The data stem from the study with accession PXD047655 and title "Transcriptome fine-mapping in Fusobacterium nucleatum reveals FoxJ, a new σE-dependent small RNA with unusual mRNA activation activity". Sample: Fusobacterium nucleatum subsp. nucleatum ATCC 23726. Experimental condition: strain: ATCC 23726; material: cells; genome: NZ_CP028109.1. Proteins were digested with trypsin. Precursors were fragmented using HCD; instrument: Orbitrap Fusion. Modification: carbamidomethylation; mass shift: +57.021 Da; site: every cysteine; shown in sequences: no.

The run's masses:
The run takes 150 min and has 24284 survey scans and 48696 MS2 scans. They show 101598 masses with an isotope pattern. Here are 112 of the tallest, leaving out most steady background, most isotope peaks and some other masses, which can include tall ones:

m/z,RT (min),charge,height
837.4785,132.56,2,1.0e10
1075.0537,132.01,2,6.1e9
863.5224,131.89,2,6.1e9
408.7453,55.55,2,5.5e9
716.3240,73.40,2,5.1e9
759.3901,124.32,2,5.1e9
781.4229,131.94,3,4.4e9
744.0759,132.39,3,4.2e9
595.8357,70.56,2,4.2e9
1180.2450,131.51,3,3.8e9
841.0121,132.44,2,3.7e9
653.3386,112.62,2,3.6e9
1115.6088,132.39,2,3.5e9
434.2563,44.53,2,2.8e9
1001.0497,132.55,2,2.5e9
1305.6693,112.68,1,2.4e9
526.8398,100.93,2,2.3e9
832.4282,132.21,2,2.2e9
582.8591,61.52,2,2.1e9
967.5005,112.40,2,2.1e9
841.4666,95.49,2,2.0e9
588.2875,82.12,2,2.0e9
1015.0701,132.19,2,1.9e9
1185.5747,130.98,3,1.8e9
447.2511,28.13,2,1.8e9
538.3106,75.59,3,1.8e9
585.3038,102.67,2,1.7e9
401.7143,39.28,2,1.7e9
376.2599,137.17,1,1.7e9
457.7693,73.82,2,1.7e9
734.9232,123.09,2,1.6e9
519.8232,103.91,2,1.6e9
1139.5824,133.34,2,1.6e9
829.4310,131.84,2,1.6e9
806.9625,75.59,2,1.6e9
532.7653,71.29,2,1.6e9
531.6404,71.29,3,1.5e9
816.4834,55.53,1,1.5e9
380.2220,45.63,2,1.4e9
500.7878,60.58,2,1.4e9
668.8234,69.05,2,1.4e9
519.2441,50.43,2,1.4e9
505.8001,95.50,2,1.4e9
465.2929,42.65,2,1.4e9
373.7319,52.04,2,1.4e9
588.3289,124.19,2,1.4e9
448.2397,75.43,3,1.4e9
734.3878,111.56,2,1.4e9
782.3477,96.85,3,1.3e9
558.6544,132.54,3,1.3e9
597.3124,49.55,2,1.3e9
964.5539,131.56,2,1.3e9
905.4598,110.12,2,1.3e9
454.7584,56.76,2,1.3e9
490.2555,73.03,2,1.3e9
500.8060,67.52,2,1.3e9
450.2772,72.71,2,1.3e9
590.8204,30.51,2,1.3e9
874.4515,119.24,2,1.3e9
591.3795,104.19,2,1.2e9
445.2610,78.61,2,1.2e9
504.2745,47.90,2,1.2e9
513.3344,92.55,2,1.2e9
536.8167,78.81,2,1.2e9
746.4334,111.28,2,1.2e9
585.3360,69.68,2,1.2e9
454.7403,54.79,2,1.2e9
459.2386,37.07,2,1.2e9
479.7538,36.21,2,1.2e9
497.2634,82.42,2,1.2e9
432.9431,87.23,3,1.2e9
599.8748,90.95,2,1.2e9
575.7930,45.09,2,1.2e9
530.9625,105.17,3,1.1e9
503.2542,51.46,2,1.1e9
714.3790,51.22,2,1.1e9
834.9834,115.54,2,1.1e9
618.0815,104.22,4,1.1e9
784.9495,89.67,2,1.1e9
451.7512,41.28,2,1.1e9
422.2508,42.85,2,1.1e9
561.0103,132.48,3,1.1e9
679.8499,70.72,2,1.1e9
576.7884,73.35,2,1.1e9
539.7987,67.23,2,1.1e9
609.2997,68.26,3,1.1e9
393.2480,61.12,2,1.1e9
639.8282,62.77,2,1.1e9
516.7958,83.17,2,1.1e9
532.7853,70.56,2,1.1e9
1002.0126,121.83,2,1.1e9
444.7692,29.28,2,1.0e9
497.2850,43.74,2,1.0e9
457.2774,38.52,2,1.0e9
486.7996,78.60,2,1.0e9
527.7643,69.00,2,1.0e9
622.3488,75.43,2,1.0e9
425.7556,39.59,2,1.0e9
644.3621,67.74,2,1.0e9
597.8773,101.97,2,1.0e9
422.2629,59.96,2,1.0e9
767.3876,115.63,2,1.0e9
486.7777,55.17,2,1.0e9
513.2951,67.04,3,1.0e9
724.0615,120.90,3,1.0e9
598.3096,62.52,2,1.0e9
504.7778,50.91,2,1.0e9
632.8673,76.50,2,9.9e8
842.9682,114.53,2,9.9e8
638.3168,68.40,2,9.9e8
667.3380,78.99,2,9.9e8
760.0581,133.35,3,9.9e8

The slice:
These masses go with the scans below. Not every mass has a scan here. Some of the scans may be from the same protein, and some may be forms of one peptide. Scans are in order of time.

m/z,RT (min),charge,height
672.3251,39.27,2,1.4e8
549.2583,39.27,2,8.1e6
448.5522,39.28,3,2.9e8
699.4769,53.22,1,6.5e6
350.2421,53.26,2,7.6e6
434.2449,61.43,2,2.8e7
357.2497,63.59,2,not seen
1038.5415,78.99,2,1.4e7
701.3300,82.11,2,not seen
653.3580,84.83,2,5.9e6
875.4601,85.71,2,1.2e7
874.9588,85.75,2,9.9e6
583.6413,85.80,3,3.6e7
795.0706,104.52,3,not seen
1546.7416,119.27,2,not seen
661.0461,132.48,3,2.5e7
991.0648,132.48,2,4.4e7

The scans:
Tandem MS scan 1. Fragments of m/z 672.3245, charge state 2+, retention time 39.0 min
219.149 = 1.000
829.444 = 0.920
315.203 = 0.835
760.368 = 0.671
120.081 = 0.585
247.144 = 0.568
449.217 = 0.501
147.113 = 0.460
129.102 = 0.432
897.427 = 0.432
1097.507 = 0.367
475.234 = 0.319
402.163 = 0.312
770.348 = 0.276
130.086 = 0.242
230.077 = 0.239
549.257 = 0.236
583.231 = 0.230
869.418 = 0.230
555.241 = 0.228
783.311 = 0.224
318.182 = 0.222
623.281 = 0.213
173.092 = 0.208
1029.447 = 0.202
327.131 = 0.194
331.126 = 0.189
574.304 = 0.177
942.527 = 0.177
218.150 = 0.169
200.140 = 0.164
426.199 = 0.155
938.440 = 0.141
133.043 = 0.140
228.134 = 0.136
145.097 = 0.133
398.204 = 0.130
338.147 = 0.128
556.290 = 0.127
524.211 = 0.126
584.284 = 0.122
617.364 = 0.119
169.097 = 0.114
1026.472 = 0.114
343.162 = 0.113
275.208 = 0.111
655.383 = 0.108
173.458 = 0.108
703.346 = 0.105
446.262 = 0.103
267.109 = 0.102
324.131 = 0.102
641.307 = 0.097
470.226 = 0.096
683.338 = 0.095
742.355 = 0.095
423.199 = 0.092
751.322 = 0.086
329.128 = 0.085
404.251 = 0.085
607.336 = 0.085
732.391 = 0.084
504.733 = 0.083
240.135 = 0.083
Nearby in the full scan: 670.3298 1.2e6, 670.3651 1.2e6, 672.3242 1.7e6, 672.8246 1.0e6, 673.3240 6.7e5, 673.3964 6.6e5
Annotated peaks: Imm-F = 120.081, y1-H2O+ = 129.102, y1-NH3+ = 130.086, Imm-C(cam) = 133.043, y1+ = 147.113, PA internal = 169.097, y2-H2O+ = 200.140, y2+ = 218.150, a2+ = 219.149, b2+ = 247.144, EH internal = 267.109, y3+ = 315.203, b3+ = 318.182, EHG internal = 324.131, CPA internal = 329.128, AEH internal = 338.147, HGEV internal = 423.199, y8++ = 449.217, y4+ = 475.234, y9-H2O++ = 504.733, y10++ = 549.257, a5+ = 556.290, y5+ = 574.304, b5+ = 584.284, b6+ = 641.307, y6+ = 703.346, y7-H2O+ = 742.355, y7+ = 760.368, b7+ = 770.348, b8+ = 869.418, y8+ = 897.427, y9+ = 1026.472, b9+ = 1029.447, y10+ = 1097.507
Putative peptide: FVAEHGEVCPAK
Assignment confidence: 99%
Could also be: none found
Source protein: Alkyl hydroperoxide reductase C (ahpC, D5RDF0)

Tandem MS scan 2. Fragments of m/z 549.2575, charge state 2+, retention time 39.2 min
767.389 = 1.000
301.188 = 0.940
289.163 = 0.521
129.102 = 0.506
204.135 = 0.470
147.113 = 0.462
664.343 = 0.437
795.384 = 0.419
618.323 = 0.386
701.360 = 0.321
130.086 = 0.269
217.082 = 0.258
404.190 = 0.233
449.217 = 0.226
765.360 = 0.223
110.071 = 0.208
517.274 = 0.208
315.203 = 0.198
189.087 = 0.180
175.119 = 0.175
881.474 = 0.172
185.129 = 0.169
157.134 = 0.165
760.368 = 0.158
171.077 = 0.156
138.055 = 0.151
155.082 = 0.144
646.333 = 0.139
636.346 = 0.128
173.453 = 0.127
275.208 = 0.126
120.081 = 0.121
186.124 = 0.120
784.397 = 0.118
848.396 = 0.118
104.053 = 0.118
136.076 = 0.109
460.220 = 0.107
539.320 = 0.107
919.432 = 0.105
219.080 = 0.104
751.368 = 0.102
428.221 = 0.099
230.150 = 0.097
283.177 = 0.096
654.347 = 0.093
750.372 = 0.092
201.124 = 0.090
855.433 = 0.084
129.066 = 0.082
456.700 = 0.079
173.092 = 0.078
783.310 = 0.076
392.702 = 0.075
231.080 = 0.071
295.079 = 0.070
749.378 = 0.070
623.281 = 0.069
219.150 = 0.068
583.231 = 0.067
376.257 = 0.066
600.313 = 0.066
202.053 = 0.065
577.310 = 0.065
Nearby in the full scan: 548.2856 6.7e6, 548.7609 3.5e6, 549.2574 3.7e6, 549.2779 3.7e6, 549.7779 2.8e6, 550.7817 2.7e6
Relative to scan 1, this peptide measures about 246.13 Da lighter. Recurring here: scan 1's y1+, y3+, y7+ and y8++. Moved by the same mass: scan 1's b8+ to 623.281 (b6+ here), b9+ to 783.310 (b7+ here).
Annotated peaks: Imm-H = 110.071, y1-H2O+ = 129.102, y1-NH3+ = 130.086, y1+ = 147.113, a2+ = 173.092, y2-NH3+ = 201.124, y3+ = 315.203, y8++ = 449.217, b6+ = 623.281, y7+ = 760.368, b7+ = 783.310
Putative peptide: AEHGEVCPAK
Assignment confidence: 99%
Could also be: none found
Source protein: Alkyl hydroperoxide reductase C (ahpC, D5RDF0)

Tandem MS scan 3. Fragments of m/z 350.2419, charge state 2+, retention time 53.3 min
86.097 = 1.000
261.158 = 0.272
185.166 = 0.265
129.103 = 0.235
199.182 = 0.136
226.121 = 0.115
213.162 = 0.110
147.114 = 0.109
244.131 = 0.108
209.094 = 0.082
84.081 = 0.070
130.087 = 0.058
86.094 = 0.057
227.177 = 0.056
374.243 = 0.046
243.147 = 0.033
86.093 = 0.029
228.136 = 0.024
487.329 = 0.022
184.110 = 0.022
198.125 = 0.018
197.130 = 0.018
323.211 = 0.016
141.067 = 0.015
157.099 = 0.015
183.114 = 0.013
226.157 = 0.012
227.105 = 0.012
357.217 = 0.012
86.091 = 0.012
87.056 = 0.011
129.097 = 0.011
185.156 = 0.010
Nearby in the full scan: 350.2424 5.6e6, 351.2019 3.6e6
Annotated peaks: Imm-K-NH3 = 84.081, Imm-L/I = 86.097, y1-H2O+ = 129.103, y1-NH3+ = 130.087, y1+ = 147.114, a2+ = 185.166, IL-CO internal = 199.182, b2+ = 213.162, IL internal = 227.177, IGG internal = 228.136, y3-H2O+ = 243.147, y3-NH3+ = 244.131, y3+ = 261.158, y4-NH3+ = 357.217, y4+ = 374.243, y5+ = 487.329
Putative peptide: VILIGGK
Assignment confidence: 95%
Could also be: none found
Source protein: Glycosyltransferase family 9 protein (DNF10_02840, A0A323U1B9)

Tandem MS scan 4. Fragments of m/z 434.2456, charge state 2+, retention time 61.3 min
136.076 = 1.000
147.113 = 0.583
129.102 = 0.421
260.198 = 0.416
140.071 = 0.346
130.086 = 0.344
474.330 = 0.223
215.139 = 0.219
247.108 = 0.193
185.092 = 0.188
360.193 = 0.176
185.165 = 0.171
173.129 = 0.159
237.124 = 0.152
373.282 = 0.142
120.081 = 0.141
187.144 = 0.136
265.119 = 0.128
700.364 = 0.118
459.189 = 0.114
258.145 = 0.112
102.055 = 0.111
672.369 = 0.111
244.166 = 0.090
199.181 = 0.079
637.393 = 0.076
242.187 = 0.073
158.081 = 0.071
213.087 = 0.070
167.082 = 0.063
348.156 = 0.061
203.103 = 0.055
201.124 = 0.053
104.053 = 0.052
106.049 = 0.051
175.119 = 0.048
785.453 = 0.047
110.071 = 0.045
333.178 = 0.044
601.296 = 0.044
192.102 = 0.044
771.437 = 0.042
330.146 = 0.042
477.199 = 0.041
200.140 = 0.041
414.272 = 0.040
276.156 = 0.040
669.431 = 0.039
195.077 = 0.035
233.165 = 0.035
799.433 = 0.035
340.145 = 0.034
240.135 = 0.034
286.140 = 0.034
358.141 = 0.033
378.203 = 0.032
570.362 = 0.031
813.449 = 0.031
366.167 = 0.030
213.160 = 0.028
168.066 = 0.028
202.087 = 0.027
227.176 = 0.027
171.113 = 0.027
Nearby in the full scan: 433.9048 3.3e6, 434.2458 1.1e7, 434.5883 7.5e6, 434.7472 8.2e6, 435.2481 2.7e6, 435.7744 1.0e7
Annotated peaks: a1+ = 102.055, y1-H2O+ = 129.102, y1-NH3+ = 130.086, Imm-Y = 136.076, y1+ = 147.113, TL-CO internal = 187.144, LL-CO internal = 199.181, a2+ = 203.103, b2-H2O+ = 213.087, TL internal = 215.139, LL internal = 227.176, TY-CO internal = 237.124, y2-H2O+ = 242.187, TY-H2O internal = 247.108, y2+ = 260.198, TY internal = 265.119, YTL-H2O internal = 360.193, a3+ = 366.167, y3+ = 373.282, YTL internal = 378.203, y4+ = 474.330, b4-H2O+ = 477.199, y5+ = 637.393
Putative peptide: ETYTLLK
Assignment confidence: 99%
Could also be: none found
Source protein: a variant or close relative of Phosphate acyltransferase (plsX, Q8RGX8)

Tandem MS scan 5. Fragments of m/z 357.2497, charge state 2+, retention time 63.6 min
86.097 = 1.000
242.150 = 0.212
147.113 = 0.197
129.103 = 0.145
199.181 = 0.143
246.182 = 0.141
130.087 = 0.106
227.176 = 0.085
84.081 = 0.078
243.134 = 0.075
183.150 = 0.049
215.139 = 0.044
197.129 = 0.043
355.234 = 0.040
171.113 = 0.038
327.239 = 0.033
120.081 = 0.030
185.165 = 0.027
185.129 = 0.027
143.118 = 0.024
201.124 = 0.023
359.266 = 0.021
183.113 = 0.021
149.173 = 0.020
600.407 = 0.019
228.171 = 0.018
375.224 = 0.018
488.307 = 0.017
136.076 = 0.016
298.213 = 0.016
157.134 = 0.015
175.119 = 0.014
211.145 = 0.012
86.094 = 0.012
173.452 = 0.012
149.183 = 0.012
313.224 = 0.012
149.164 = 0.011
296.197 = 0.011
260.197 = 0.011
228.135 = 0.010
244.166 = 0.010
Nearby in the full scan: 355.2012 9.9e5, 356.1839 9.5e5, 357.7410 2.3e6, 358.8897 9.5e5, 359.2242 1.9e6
Annotated peaks: Imm-K-NH3 = 84.081, Imm-L/I = 86.097, y1-H2O+ = 129.103, y1-NH3+ = 130.087, a2+ = 143.118, y1+ = 147.113, AL-CO internal = 157.134, b2+ = 171.113, AL internal = 185.129, LL-CO internal = 199.181, LL internal = 227.176, y2-H2O+ = 228.171, b3+ = 242.150, y2+ = 246.182, ALL internal = 298.213, a4+ = 327.239, b4+ = 355.234, y3+ = 359.266, y6+ = 600.407
Putative peptide: LGALLVK
Assignment confidence: 99%
Could also be: none found
Source protein: Phosphate acyltransferase (plsX, Q8RGX8)

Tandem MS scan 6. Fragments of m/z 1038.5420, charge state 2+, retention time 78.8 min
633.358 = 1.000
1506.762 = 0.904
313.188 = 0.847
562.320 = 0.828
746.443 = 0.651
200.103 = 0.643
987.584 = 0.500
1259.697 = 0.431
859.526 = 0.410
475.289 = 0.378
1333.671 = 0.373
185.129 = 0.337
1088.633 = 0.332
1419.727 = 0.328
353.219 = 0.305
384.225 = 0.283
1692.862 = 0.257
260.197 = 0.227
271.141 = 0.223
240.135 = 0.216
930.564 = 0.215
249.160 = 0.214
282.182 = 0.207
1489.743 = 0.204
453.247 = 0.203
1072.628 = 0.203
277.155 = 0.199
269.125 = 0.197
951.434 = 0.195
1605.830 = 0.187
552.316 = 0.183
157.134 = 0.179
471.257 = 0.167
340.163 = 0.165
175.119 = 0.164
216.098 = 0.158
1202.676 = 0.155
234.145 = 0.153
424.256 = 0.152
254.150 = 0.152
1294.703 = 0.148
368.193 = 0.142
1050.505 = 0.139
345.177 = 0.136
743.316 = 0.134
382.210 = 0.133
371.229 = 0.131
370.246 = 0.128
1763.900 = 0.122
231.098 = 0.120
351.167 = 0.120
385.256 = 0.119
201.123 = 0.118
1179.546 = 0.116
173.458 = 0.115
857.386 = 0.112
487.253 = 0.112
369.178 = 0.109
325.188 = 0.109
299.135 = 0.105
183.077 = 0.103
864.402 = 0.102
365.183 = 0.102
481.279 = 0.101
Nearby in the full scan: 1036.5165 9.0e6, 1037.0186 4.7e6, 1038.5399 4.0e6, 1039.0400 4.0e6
Annotated peaks: a2+ = 157.134, b2+ = 185.129, AQ internal = 200.103, NT internal = 216.098, y2+ = 260.197, AQA internal = 271.141, b3+ = 313.188, ASVS internal = 345.177, y3-H2O+ = 370.246, y3-NH3+ = 371.229, b4+ = 384.225, b5-H2O+ = 453.247, b5+ = 471.257, y4+ = 475.289, b6-H2O+ = 552.316, y5+ = 562.320, y6+ = 633.358, y7+ = 746.443, b9-NH3+ = 857.386, y8+ = 859.526, y9+ = 930.564, y10+ = 987.584, y11+ = 1088.633, y12+ = 1202.676, y13+ = 1259.697, y14+ = 1419.727, y15-NH3+ = 1489.743, y15+ = 1506.762, y16+ = 1605.830, y17+ = 1692.862, y18+ = 1763.900
Putative peptide: LAQASVSCGNTGALLASSQLK
Assignment confidence: 70%
Could also be: IAQASVSCGNTGALLASSQLK, probability 25%
Mass alone cannot separate the I and L versions.
Source protein: Phosphate acyltransferase (plsX, Q8RGX8)

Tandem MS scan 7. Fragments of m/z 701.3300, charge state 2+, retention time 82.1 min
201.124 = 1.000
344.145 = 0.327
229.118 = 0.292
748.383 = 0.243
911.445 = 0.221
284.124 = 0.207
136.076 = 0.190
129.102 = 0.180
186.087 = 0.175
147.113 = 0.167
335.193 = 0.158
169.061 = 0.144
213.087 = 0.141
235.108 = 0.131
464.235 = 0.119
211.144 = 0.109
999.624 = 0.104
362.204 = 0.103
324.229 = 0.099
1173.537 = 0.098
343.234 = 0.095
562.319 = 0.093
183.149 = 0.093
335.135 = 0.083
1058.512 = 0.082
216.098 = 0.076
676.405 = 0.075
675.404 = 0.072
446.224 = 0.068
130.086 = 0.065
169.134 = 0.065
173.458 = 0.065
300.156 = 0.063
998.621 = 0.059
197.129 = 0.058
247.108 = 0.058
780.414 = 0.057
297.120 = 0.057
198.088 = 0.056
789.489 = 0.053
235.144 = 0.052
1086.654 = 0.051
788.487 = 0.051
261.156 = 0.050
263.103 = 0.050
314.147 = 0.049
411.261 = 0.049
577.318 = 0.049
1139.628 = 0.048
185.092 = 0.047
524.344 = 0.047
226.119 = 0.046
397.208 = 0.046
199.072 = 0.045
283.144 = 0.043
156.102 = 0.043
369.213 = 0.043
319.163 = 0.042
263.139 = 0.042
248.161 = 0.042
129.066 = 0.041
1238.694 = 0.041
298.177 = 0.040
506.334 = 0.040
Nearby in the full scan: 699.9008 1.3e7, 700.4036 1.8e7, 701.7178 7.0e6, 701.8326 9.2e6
Annotated peaks: y1-H2O+ = 129.102, y1-NH3+ = 130.086, Imm-Y = 136.076, y1+ = 147.113, a2+ = 201.124, b2+ = 229.118, DF-CO internal = 235.108, y2+ = 248.161, DF internal = 263.103, YGN internal = 335.135, y3+ = 335.193, b3+ = 344.145, y4-H2O+ = 446.224, y4+ = 464.235, y5+ = 577.318, y7+ = 748.383, y8+ = 911.445, y9+ = 1058.512, y10+ = 1173.537
Putative peptide: DIDFYGNIESTK
Assignment confidence: 99%
Could also be: none found
Source protein: Phosphate acyltransferase (plsX, Q8RGX8)
Another precursor seems to contribute: GQQSPIIISITNK, charge 2, m/z 699.90; its peaks: b2+ = 186.087, y2+ = 261.156, b3+ = 314.147, y3+ = 362.204, y5+ = 562.319, y6+ = 675.404, y7+ = 788.487, y9+ = 998.621

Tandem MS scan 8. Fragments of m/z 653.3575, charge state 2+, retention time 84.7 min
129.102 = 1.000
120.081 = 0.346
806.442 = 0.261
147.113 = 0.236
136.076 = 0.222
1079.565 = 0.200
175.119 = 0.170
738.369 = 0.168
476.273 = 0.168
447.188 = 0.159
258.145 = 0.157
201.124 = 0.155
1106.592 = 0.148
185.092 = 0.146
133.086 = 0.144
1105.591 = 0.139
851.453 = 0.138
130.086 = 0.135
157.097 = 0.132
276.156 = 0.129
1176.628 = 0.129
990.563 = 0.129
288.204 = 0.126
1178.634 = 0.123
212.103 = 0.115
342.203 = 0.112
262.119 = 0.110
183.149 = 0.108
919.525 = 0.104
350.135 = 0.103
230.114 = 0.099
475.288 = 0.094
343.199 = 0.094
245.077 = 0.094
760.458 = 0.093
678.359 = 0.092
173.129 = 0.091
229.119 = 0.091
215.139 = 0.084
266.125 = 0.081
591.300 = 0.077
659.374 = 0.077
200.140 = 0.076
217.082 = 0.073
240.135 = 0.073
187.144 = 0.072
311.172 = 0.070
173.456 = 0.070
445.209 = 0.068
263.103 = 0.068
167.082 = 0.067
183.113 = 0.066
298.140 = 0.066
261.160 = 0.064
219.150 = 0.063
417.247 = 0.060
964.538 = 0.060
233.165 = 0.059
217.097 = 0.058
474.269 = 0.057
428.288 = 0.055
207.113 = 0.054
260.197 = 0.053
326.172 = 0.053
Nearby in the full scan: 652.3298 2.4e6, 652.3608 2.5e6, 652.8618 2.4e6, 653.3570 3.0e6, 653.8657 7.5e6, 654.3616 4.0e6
Annotated peaks: Imm-F = 120.081, y1-H2O+ = 129.102, y1-NH3+ = 130.086, y1+ = 147.113, a2+ = 157.097, b2-H2O+ = 167.082, b2+ = 185.092, b4+ = 447.188, y4+ = 475.288, y7+ = 760.458
Putative peptide: PSFDVSVVTQVK
Assignment confidence: 90%
Could also be: none found
Source protein: ATP synthase epsilon chain (atpC, Q8RGE3)
Another precursor seems to contribute: KADAIFIEELR, charge 2, m/z 652.87; its peaks: y1+ = 175.119, b2+ = 200.140, y2+ = 288.204, y3+ = 417.247, y5+ = 659.374, y6+ = 806.442, y7+ = 919.525, y8+ = 990.563, y9+ = 1105.591, y10+ = 1176.628

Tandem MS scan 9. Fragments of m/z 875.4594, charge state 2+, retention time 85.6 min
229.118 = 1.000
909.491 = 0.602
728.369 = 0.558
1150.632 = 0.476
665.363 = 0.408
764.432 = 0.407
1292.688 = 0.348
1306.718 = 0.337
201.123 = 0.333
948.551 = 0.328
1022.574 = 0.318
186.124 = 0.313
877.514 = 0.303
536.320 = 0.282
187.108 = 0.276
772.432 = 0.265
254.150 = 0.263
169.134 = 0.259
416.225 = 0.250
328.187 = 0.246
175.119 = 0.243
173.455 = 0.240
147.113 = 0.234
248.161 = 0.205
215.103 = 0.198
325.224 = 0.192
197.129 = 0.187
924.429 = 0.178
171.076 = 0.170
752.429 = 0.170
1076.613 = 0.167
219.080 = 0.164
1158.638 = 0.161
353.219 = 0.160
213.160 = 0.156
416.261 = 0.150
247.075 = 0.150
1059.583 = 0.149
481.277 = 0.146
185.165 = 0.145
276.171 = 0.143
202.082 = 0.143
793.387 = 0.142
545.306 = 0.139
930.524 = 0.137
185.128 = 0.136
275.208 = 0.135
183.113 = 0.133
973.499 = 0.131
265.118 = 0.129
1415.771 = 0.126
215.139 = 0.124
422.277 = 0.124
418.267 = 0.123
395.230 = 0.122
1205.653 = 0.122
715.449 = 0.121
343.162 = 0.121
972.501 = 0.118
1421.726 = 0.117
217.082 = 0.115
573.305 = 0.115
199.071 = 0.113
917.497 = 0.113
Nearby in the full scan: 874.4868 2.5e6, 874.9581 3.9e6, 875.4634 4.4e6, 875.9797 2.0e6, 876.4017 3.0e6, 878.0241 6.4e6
Annotated peaks: y1+ = 147.113, a2+ = 201.123, b2+ = 229.118, y2+ = 275.208, b3+ = 328.187, VEN internal = 343.162, y3+ = 422.277, y4+ = 536.320, y5+ = 665.363, y6+ = 764.432, b14-NH3++ = 793.387, y7+ = 877.514, y8+ = 948.551, y9-NH3+ = 1059.583, y9+ = 1076.613, y10+ = 1205.653, y11+ = 1292.688, y12+ = 1421.726
Putative peptide: IDVESEQALVENFKK selected as M+1
Assignment confidence: 99%
Could also be: none found
Source protein: a variant or close relative of ATP synthase epsilon chain (atpC, Q8RGE3)

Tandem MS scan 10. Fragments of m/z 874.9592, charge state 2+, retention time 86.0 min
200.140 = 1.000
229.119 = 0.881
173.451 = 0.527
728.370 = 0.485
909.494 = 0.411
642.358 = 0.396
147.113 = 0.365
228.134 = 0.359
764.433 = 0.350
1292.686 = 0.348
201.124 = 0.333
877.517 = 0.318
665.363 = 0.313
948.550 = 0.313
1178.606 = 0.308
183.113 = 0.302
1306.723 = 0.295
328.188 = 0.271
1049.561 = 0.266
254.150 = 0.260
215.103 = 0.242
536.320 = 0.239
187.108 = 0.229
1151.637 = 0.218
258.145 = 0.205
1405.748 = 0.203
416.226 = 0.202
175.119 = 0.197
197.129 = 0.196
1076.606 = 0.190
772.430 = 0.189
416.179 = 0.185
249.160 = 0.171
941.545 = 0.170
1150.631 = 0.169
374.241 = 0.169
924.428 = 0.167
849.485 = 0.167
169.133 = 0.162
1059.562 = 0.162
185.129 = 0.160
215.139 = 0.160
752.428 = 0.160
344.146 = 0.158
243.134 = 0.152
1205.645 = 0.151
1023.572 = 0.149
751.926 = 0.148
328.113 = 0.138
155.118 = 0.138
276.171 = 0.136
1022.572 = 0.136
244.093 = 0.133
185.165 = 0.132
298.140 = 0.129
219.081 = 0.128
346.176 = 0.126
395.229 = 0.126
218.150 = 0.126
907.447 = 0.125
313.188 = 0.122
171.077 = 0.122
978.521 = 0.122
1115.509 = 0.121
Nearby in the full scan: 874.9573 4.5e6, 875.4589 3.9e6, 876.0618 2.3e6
Annotated peaks: y1+ = 147.113, a2+ = 201.124, b2+ = 229.119, QAL internal = 313.188, b3+ = 328.188, DVE internal = 344.146, SEQA internal = 416.179, y4+ = 536.320, y5+ = 665.363, y6+ = 764.433, y7+ = 877.517, y8+ = 948.550, y9+ = 1076.606, y10+ = 1205.645, y11+ = 1292.686
Putative peptide: IDVESEQALVENFKK
Assignment confidence: 99%
Could also be: none found
Source protein: a variant or close relative of ATP synthase epsilon chain (atpC, Q8RGE3)

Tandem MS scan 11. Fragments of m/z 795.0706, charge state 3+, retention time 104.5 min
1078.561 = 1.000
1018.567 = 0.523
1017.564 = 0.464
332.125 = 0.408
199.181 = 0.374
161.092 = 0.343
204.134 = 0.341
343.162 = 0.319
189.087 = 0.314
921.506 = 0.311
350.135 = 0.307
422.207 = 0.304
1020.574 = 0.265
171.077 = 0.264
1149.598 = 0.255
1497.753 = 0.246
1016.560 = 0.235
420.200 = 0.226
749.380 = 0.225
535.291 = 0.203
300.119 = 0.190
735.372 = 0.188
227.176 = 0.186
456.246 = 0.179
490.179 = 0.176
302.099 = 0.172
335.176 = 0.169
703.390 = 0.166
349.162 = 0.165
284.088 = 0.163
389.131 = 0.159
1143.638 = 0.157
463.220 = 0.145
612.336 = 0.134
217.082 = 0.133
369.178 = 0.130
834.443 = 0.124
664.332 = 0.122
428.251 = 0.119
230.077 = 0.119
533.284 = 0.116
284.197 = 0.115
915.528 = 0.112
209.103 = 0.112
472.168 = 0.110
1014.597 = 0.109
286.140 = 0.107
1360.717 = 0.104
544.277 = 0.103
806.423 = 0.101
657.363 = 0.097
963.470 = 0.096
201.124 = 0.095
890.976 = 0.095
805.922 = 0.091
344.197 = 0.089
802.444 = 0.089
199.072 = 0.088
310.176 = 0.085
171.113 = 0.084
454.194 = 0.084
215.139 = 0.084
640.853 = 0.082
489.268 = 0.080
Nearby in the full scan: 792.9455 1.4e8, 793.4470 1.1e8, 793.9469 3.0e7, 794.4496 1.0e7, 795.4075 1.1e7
Annotated peaks: a2+ = 161.092, b2-H2O+ = 171.077, b2+ = 189.087, y2+ = 204.134, EGD-H2O internal = 284.088, IGI internal = 284.197, GDI internal = 286.140, b3-H2O+ = 300.119, EGD internal = 302.099, y3+ = 335.176, GDIG internal = 343.162, PFV internal = 344.197, PNH internal = 349.162, SEGD internal = 389.131, PNHA internal = 420.200, y4+ = 422.207, b5-H2O+ = 472.168, b5+ = 490.179, y5+ = 535.291, PFVAE internal = 544.277, PFVAEL internal = 657.363, y6+ = 664.332, y7+ = 735.372, y14++ = 749.380, y15++ = 805.922, y15++ 13C = 806.423, y8+ = 834.443, y17++ = 890.976, y10+ = 1078.561, y11+ = 1149.598, y14+ = 1497.753
Putative peptide: TSEGDIGILPNHAPFVAELSMGK
Assignment confidence: 99%
Could also be: none found
Source protein: ATP synthase epsilon chain (atpC, Q8RGE3)

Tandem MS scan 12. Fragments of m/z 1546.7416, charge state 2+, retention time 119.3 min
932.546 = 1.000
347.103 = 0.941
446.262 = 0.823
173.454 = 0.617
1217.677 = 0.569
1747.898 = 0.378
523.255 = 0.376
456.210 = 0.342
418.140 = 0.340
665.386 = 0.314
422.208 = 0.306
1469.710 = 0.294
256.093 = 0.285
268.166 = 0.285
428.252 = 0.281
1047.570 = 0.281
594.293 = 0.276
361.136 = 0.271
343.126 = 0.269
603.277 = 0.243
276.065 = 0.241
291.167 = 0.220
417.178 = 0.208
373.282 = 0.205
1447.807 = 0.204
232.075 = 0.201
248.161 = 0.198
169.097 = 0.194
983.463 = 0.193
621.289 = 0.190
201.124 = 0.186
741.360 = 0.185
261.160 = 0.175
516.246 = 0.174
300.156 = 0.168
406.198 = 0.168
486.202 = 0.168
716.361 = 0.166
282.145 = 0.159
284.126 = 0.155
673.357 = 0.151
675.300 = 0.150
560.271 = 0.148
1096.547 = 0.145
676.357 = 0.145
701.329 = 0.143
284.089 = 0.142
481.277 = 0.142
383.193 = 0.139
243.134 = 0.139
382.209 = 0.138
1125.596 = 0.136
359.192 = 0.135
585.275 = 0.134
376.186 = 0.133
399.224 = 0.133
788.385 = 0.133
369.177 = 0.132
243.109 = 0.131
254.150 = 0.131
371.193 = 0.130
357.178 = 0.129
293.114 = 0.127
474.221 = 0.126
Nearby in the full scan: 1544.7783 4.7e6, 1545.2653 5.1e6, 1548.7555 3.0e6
Annotated peaks: GAN internal = 243.109, y3+ = 291.167, b4-H2O+ = 343.126, DLGA internal = 357.178, SGTL internal = 359.192, b4+ = 361.136, FLD internal = 376.186, LDLG internal = 399.224, y4+ = 422.208, b5-H2O+ = 456.210, b5+ = 474.221, y5+ = 523.255, y6+ = 594.293, b6-H2O+ = 603.277, b6+ = 621.289, b7-H2O+ = 716.361, y7+ = 741.360, y9+ = 983.463, y10+ = 1096.547, y13+ = 1469.710
Putative peptide: DSGTLFLDLGANSDSKPEFLNQFATMGSK selected as M+2
Assignment confidence: 85%
Could also be: DSGTLFLDLGAN(+0.98)SDSKPEFLNQFATMGSK selected as M+1, probability 5%
A deamidated peptide is hard to tell from a heavier isotope of the unmodified one.
Source protein: Phosphate acyltransferase (plsX, Q8RGX8)

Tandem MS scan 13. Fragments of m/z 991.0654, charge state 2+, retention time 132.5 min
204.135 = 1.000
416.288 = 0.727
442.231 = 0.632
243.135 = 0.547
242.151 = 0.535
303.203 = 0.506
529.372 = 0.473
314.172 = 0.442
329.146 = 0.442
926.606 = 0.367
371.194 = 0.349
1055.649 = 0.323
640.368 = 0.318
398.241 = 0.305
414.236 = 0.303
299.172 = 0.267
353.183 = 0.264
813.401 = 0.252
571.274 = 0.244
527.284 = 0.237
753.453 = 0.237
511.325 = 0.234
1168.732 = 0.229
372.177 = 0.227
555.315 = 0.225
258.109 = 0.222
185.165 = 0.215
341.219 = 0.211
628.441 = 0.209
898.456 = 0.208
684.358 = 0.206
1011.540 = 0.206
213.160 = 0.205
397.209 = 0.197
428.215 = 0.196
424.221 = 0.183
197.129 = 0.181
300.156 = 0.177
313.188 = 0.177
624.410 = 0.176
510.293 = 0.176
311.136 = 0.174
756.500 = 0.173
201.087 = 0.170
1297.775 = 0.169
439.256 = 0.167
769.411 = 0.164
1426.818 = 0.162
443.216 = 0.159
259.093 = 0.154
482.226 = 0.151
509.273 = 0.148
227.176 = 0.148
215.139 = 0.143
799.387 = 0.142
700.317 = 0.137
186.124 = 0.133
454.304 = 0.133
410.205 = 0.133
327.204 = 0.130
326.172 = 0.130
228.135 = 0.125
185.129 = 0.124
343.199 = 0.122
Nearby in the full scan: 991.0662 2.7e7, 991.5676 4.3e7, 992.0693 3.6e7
Annotated peaks: AI internal = 185.129, VI-CO internal = 185.165, y2-H2O+ = 186.124, EA internal = 201.087, y2+ = 204.135, VI internal = 213.160, IE-CO internal = 215.139, IL internal = 227.176, QV internal = 228.135, b3+ = 242.151, IE internal = 243.135, EE internal = 259.093, GLQ internal = 299.172, IEG internal = 300.156, y3+ = 303.203, AIE internal = 314.172, LQV internal = 341.219, a4+ = 343.199, b4-H2O+ = 353.183, b4+ = 371.194, LEE internal = 372.177, GLQV internal = 398.241, a5+ = 414.236, y4+ = 416.288, b5-H2O+ = 424.221, EGLQ internal = 428.215, b5+ = 442.231, EALE internal = 443.216, LQVI internal = 454.304, y5+ = 529.372, b6+ = 555.315, y6+ = 628.441, b7+ = 684.358, y7+ = 756.500, b8+ = 813.401, y9+ = 926.606, y10+ = 1055.649, y11+ = 1168.732, y12+ = 1297.775, y13+ = 1426.818
Putative peptide: GAIEALEEIEGLQVILVGK
Assignment confidence: 99%
Could also be: none found
Source protein: Phosphate acyltransferase (plsX, Q8RGX8)

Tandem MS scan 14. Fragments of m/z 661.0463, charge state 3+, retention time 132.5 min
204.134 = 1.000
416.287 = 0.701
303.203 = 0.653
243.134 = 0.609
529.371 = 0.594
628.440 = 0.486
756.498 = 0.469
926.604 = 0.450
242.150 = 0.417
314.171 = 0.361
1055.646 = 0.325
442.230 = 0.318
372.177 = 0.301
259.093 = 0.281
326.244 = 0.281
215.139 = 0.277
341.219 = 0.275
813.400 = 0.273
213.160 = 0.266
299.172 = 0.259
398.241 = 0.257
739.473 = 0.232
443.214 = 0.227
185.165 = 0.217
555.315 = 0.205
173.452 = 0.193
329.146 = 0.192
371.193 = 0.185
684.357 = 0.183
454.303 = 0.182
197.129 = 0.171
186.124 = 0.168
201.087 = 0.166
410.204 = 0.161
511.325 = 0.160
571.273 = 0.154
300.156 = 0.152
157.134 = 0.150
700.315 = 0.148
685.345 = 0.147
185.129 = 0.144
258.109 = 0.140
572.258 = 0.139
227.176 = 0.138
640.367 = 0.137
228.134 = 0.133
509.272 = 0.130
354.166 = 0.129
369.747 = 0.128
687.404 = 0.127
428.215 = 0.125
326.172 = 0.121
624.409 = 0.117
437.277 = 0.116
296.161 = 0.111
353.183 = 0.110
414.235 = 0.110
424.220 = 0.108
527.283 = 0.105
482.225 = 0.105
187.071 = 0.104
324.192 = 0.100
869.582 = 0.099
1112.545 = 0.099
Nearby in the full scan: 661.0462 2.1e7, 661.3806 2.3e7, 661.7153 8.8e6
The same neutral mass as scan 13, at another charge and at about the same time. Shared peaks include that scan's y2+, y3+, y4+, y5+, y6+, y7+, y9+ and y10+.
Annotated peaks: AI-CO internal = 157.134, AI internal = 185.129, VI-CO internal = 185.165, y2-H2O+ = 186.124, EG internal = 187.071, EA internal = 201.087, y2+ = 204.134, VI internal = 213.160, IE-CO internal = 215.139, IL internal = 227.176, QV internal = 228.134, b3+ = 242.150, IE internal = 243.134, EE internal = 259.093, AIE-H2O internal = 296.161, GLQ internal = 299.172, IEG internal = 300.156, y3+ = 303.203, AIE internal = 314.171, VIL internal = 326.244, LQV internal = 341.219, b4-H2O+ = 353.183, LEE-H2O internal = 354.166, b4+ = 371.193, LEE internal = 372.177, GLQV internal = 398.241, a5+ = 414.235, y4+ = 416.287, b5-H2O+ = 424.220, EGLQ internal = 428.215, b5+ = 442.230, EALE internal = 443.214, LQVI internal = 454.303, y5+ = 529.371, b6+ = 555.315, y6+ = 628.440, b7+ = 684.357, y7-NH3+ = 739.473, y7+ = 756.498, b8+ = 813.400, y8+ = 869.582, y9+ = 926.604, y10+ = 1055.646, b11+ = 1112.545
Putative peptide: GAIEALEEIEGLQVILVGK
Assignment confidence: 99%
Could also be: none found
Source protein: Phosphate acyltransferase (plsX, Q8RGX8)

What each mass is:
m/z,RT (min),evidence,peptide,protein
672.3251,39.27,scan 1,FVAEHGEVCPAK,ahpC
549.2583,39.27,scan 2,AEHGEVCPAK,ahpC
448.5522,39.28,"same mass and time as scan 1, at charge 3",FVAEHGEVCPAK,ahpC
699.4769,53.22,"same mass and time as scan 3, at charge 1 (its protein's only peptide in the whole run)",VILIGGK,Glycosyltransferase family 9 protein (A0A323U1B9) (rests on one peptide)
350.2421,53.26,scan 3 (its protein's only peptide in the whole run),VILIGGK,Glycosyltransferase family 9 protein (A0A323U1B9) (rests on one peptide)
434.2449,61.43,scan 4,ETYTLLK,a variant or close relative of plsX
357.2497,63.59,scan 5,LGALLVK,plsX
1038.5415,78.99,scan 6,LAQASVSCGNTGALLASSQLK (I or L uncertain),plsX
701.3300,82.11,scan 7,DIDFYGNIESTK,plsX
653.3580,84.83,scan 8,PSFDVSVVTQVK,atpC
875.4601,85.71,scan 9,IDVESEQALVENFKK selected as M+1,a variant or close relative of atpC
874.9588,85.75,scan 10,IDVESEQALVENFKK,a variant or close relative of atpC
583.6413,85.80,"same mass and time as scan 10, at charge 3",IDVESEQALVENFKK,a variant or close relative of atpC
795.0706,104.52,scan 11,TSEGDIGILPNHAPFVAELSMGK,atpC
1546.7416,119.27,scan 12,DSGTLFLDLGANSDSKPEFLNQFATMGSK selected as M+2,plsX
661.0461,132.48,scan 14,GAIEALEEIEGLQVILVGK,plsX
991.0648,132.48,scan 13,GAIEALEEIEGLQVILVGK,plsX

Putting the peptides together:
- Scans 1 and 2: 2 peptides of Alkyl hydroperoxide reductase C (ahpC, D5RDF0). These scans cover residues 159-170 of its 188 residues.
- Scans 4, 5, 6, 7, 12, 13 and 14: 6 peptides of Phosphate acyltransferase (plsX, Q8RGX8) or of its close relatives.
- Scans 8, 9, 10 and 11: 3 peptides of ATP synthase epsilon chain (atpC, Q8RGE3) or of its close relatives.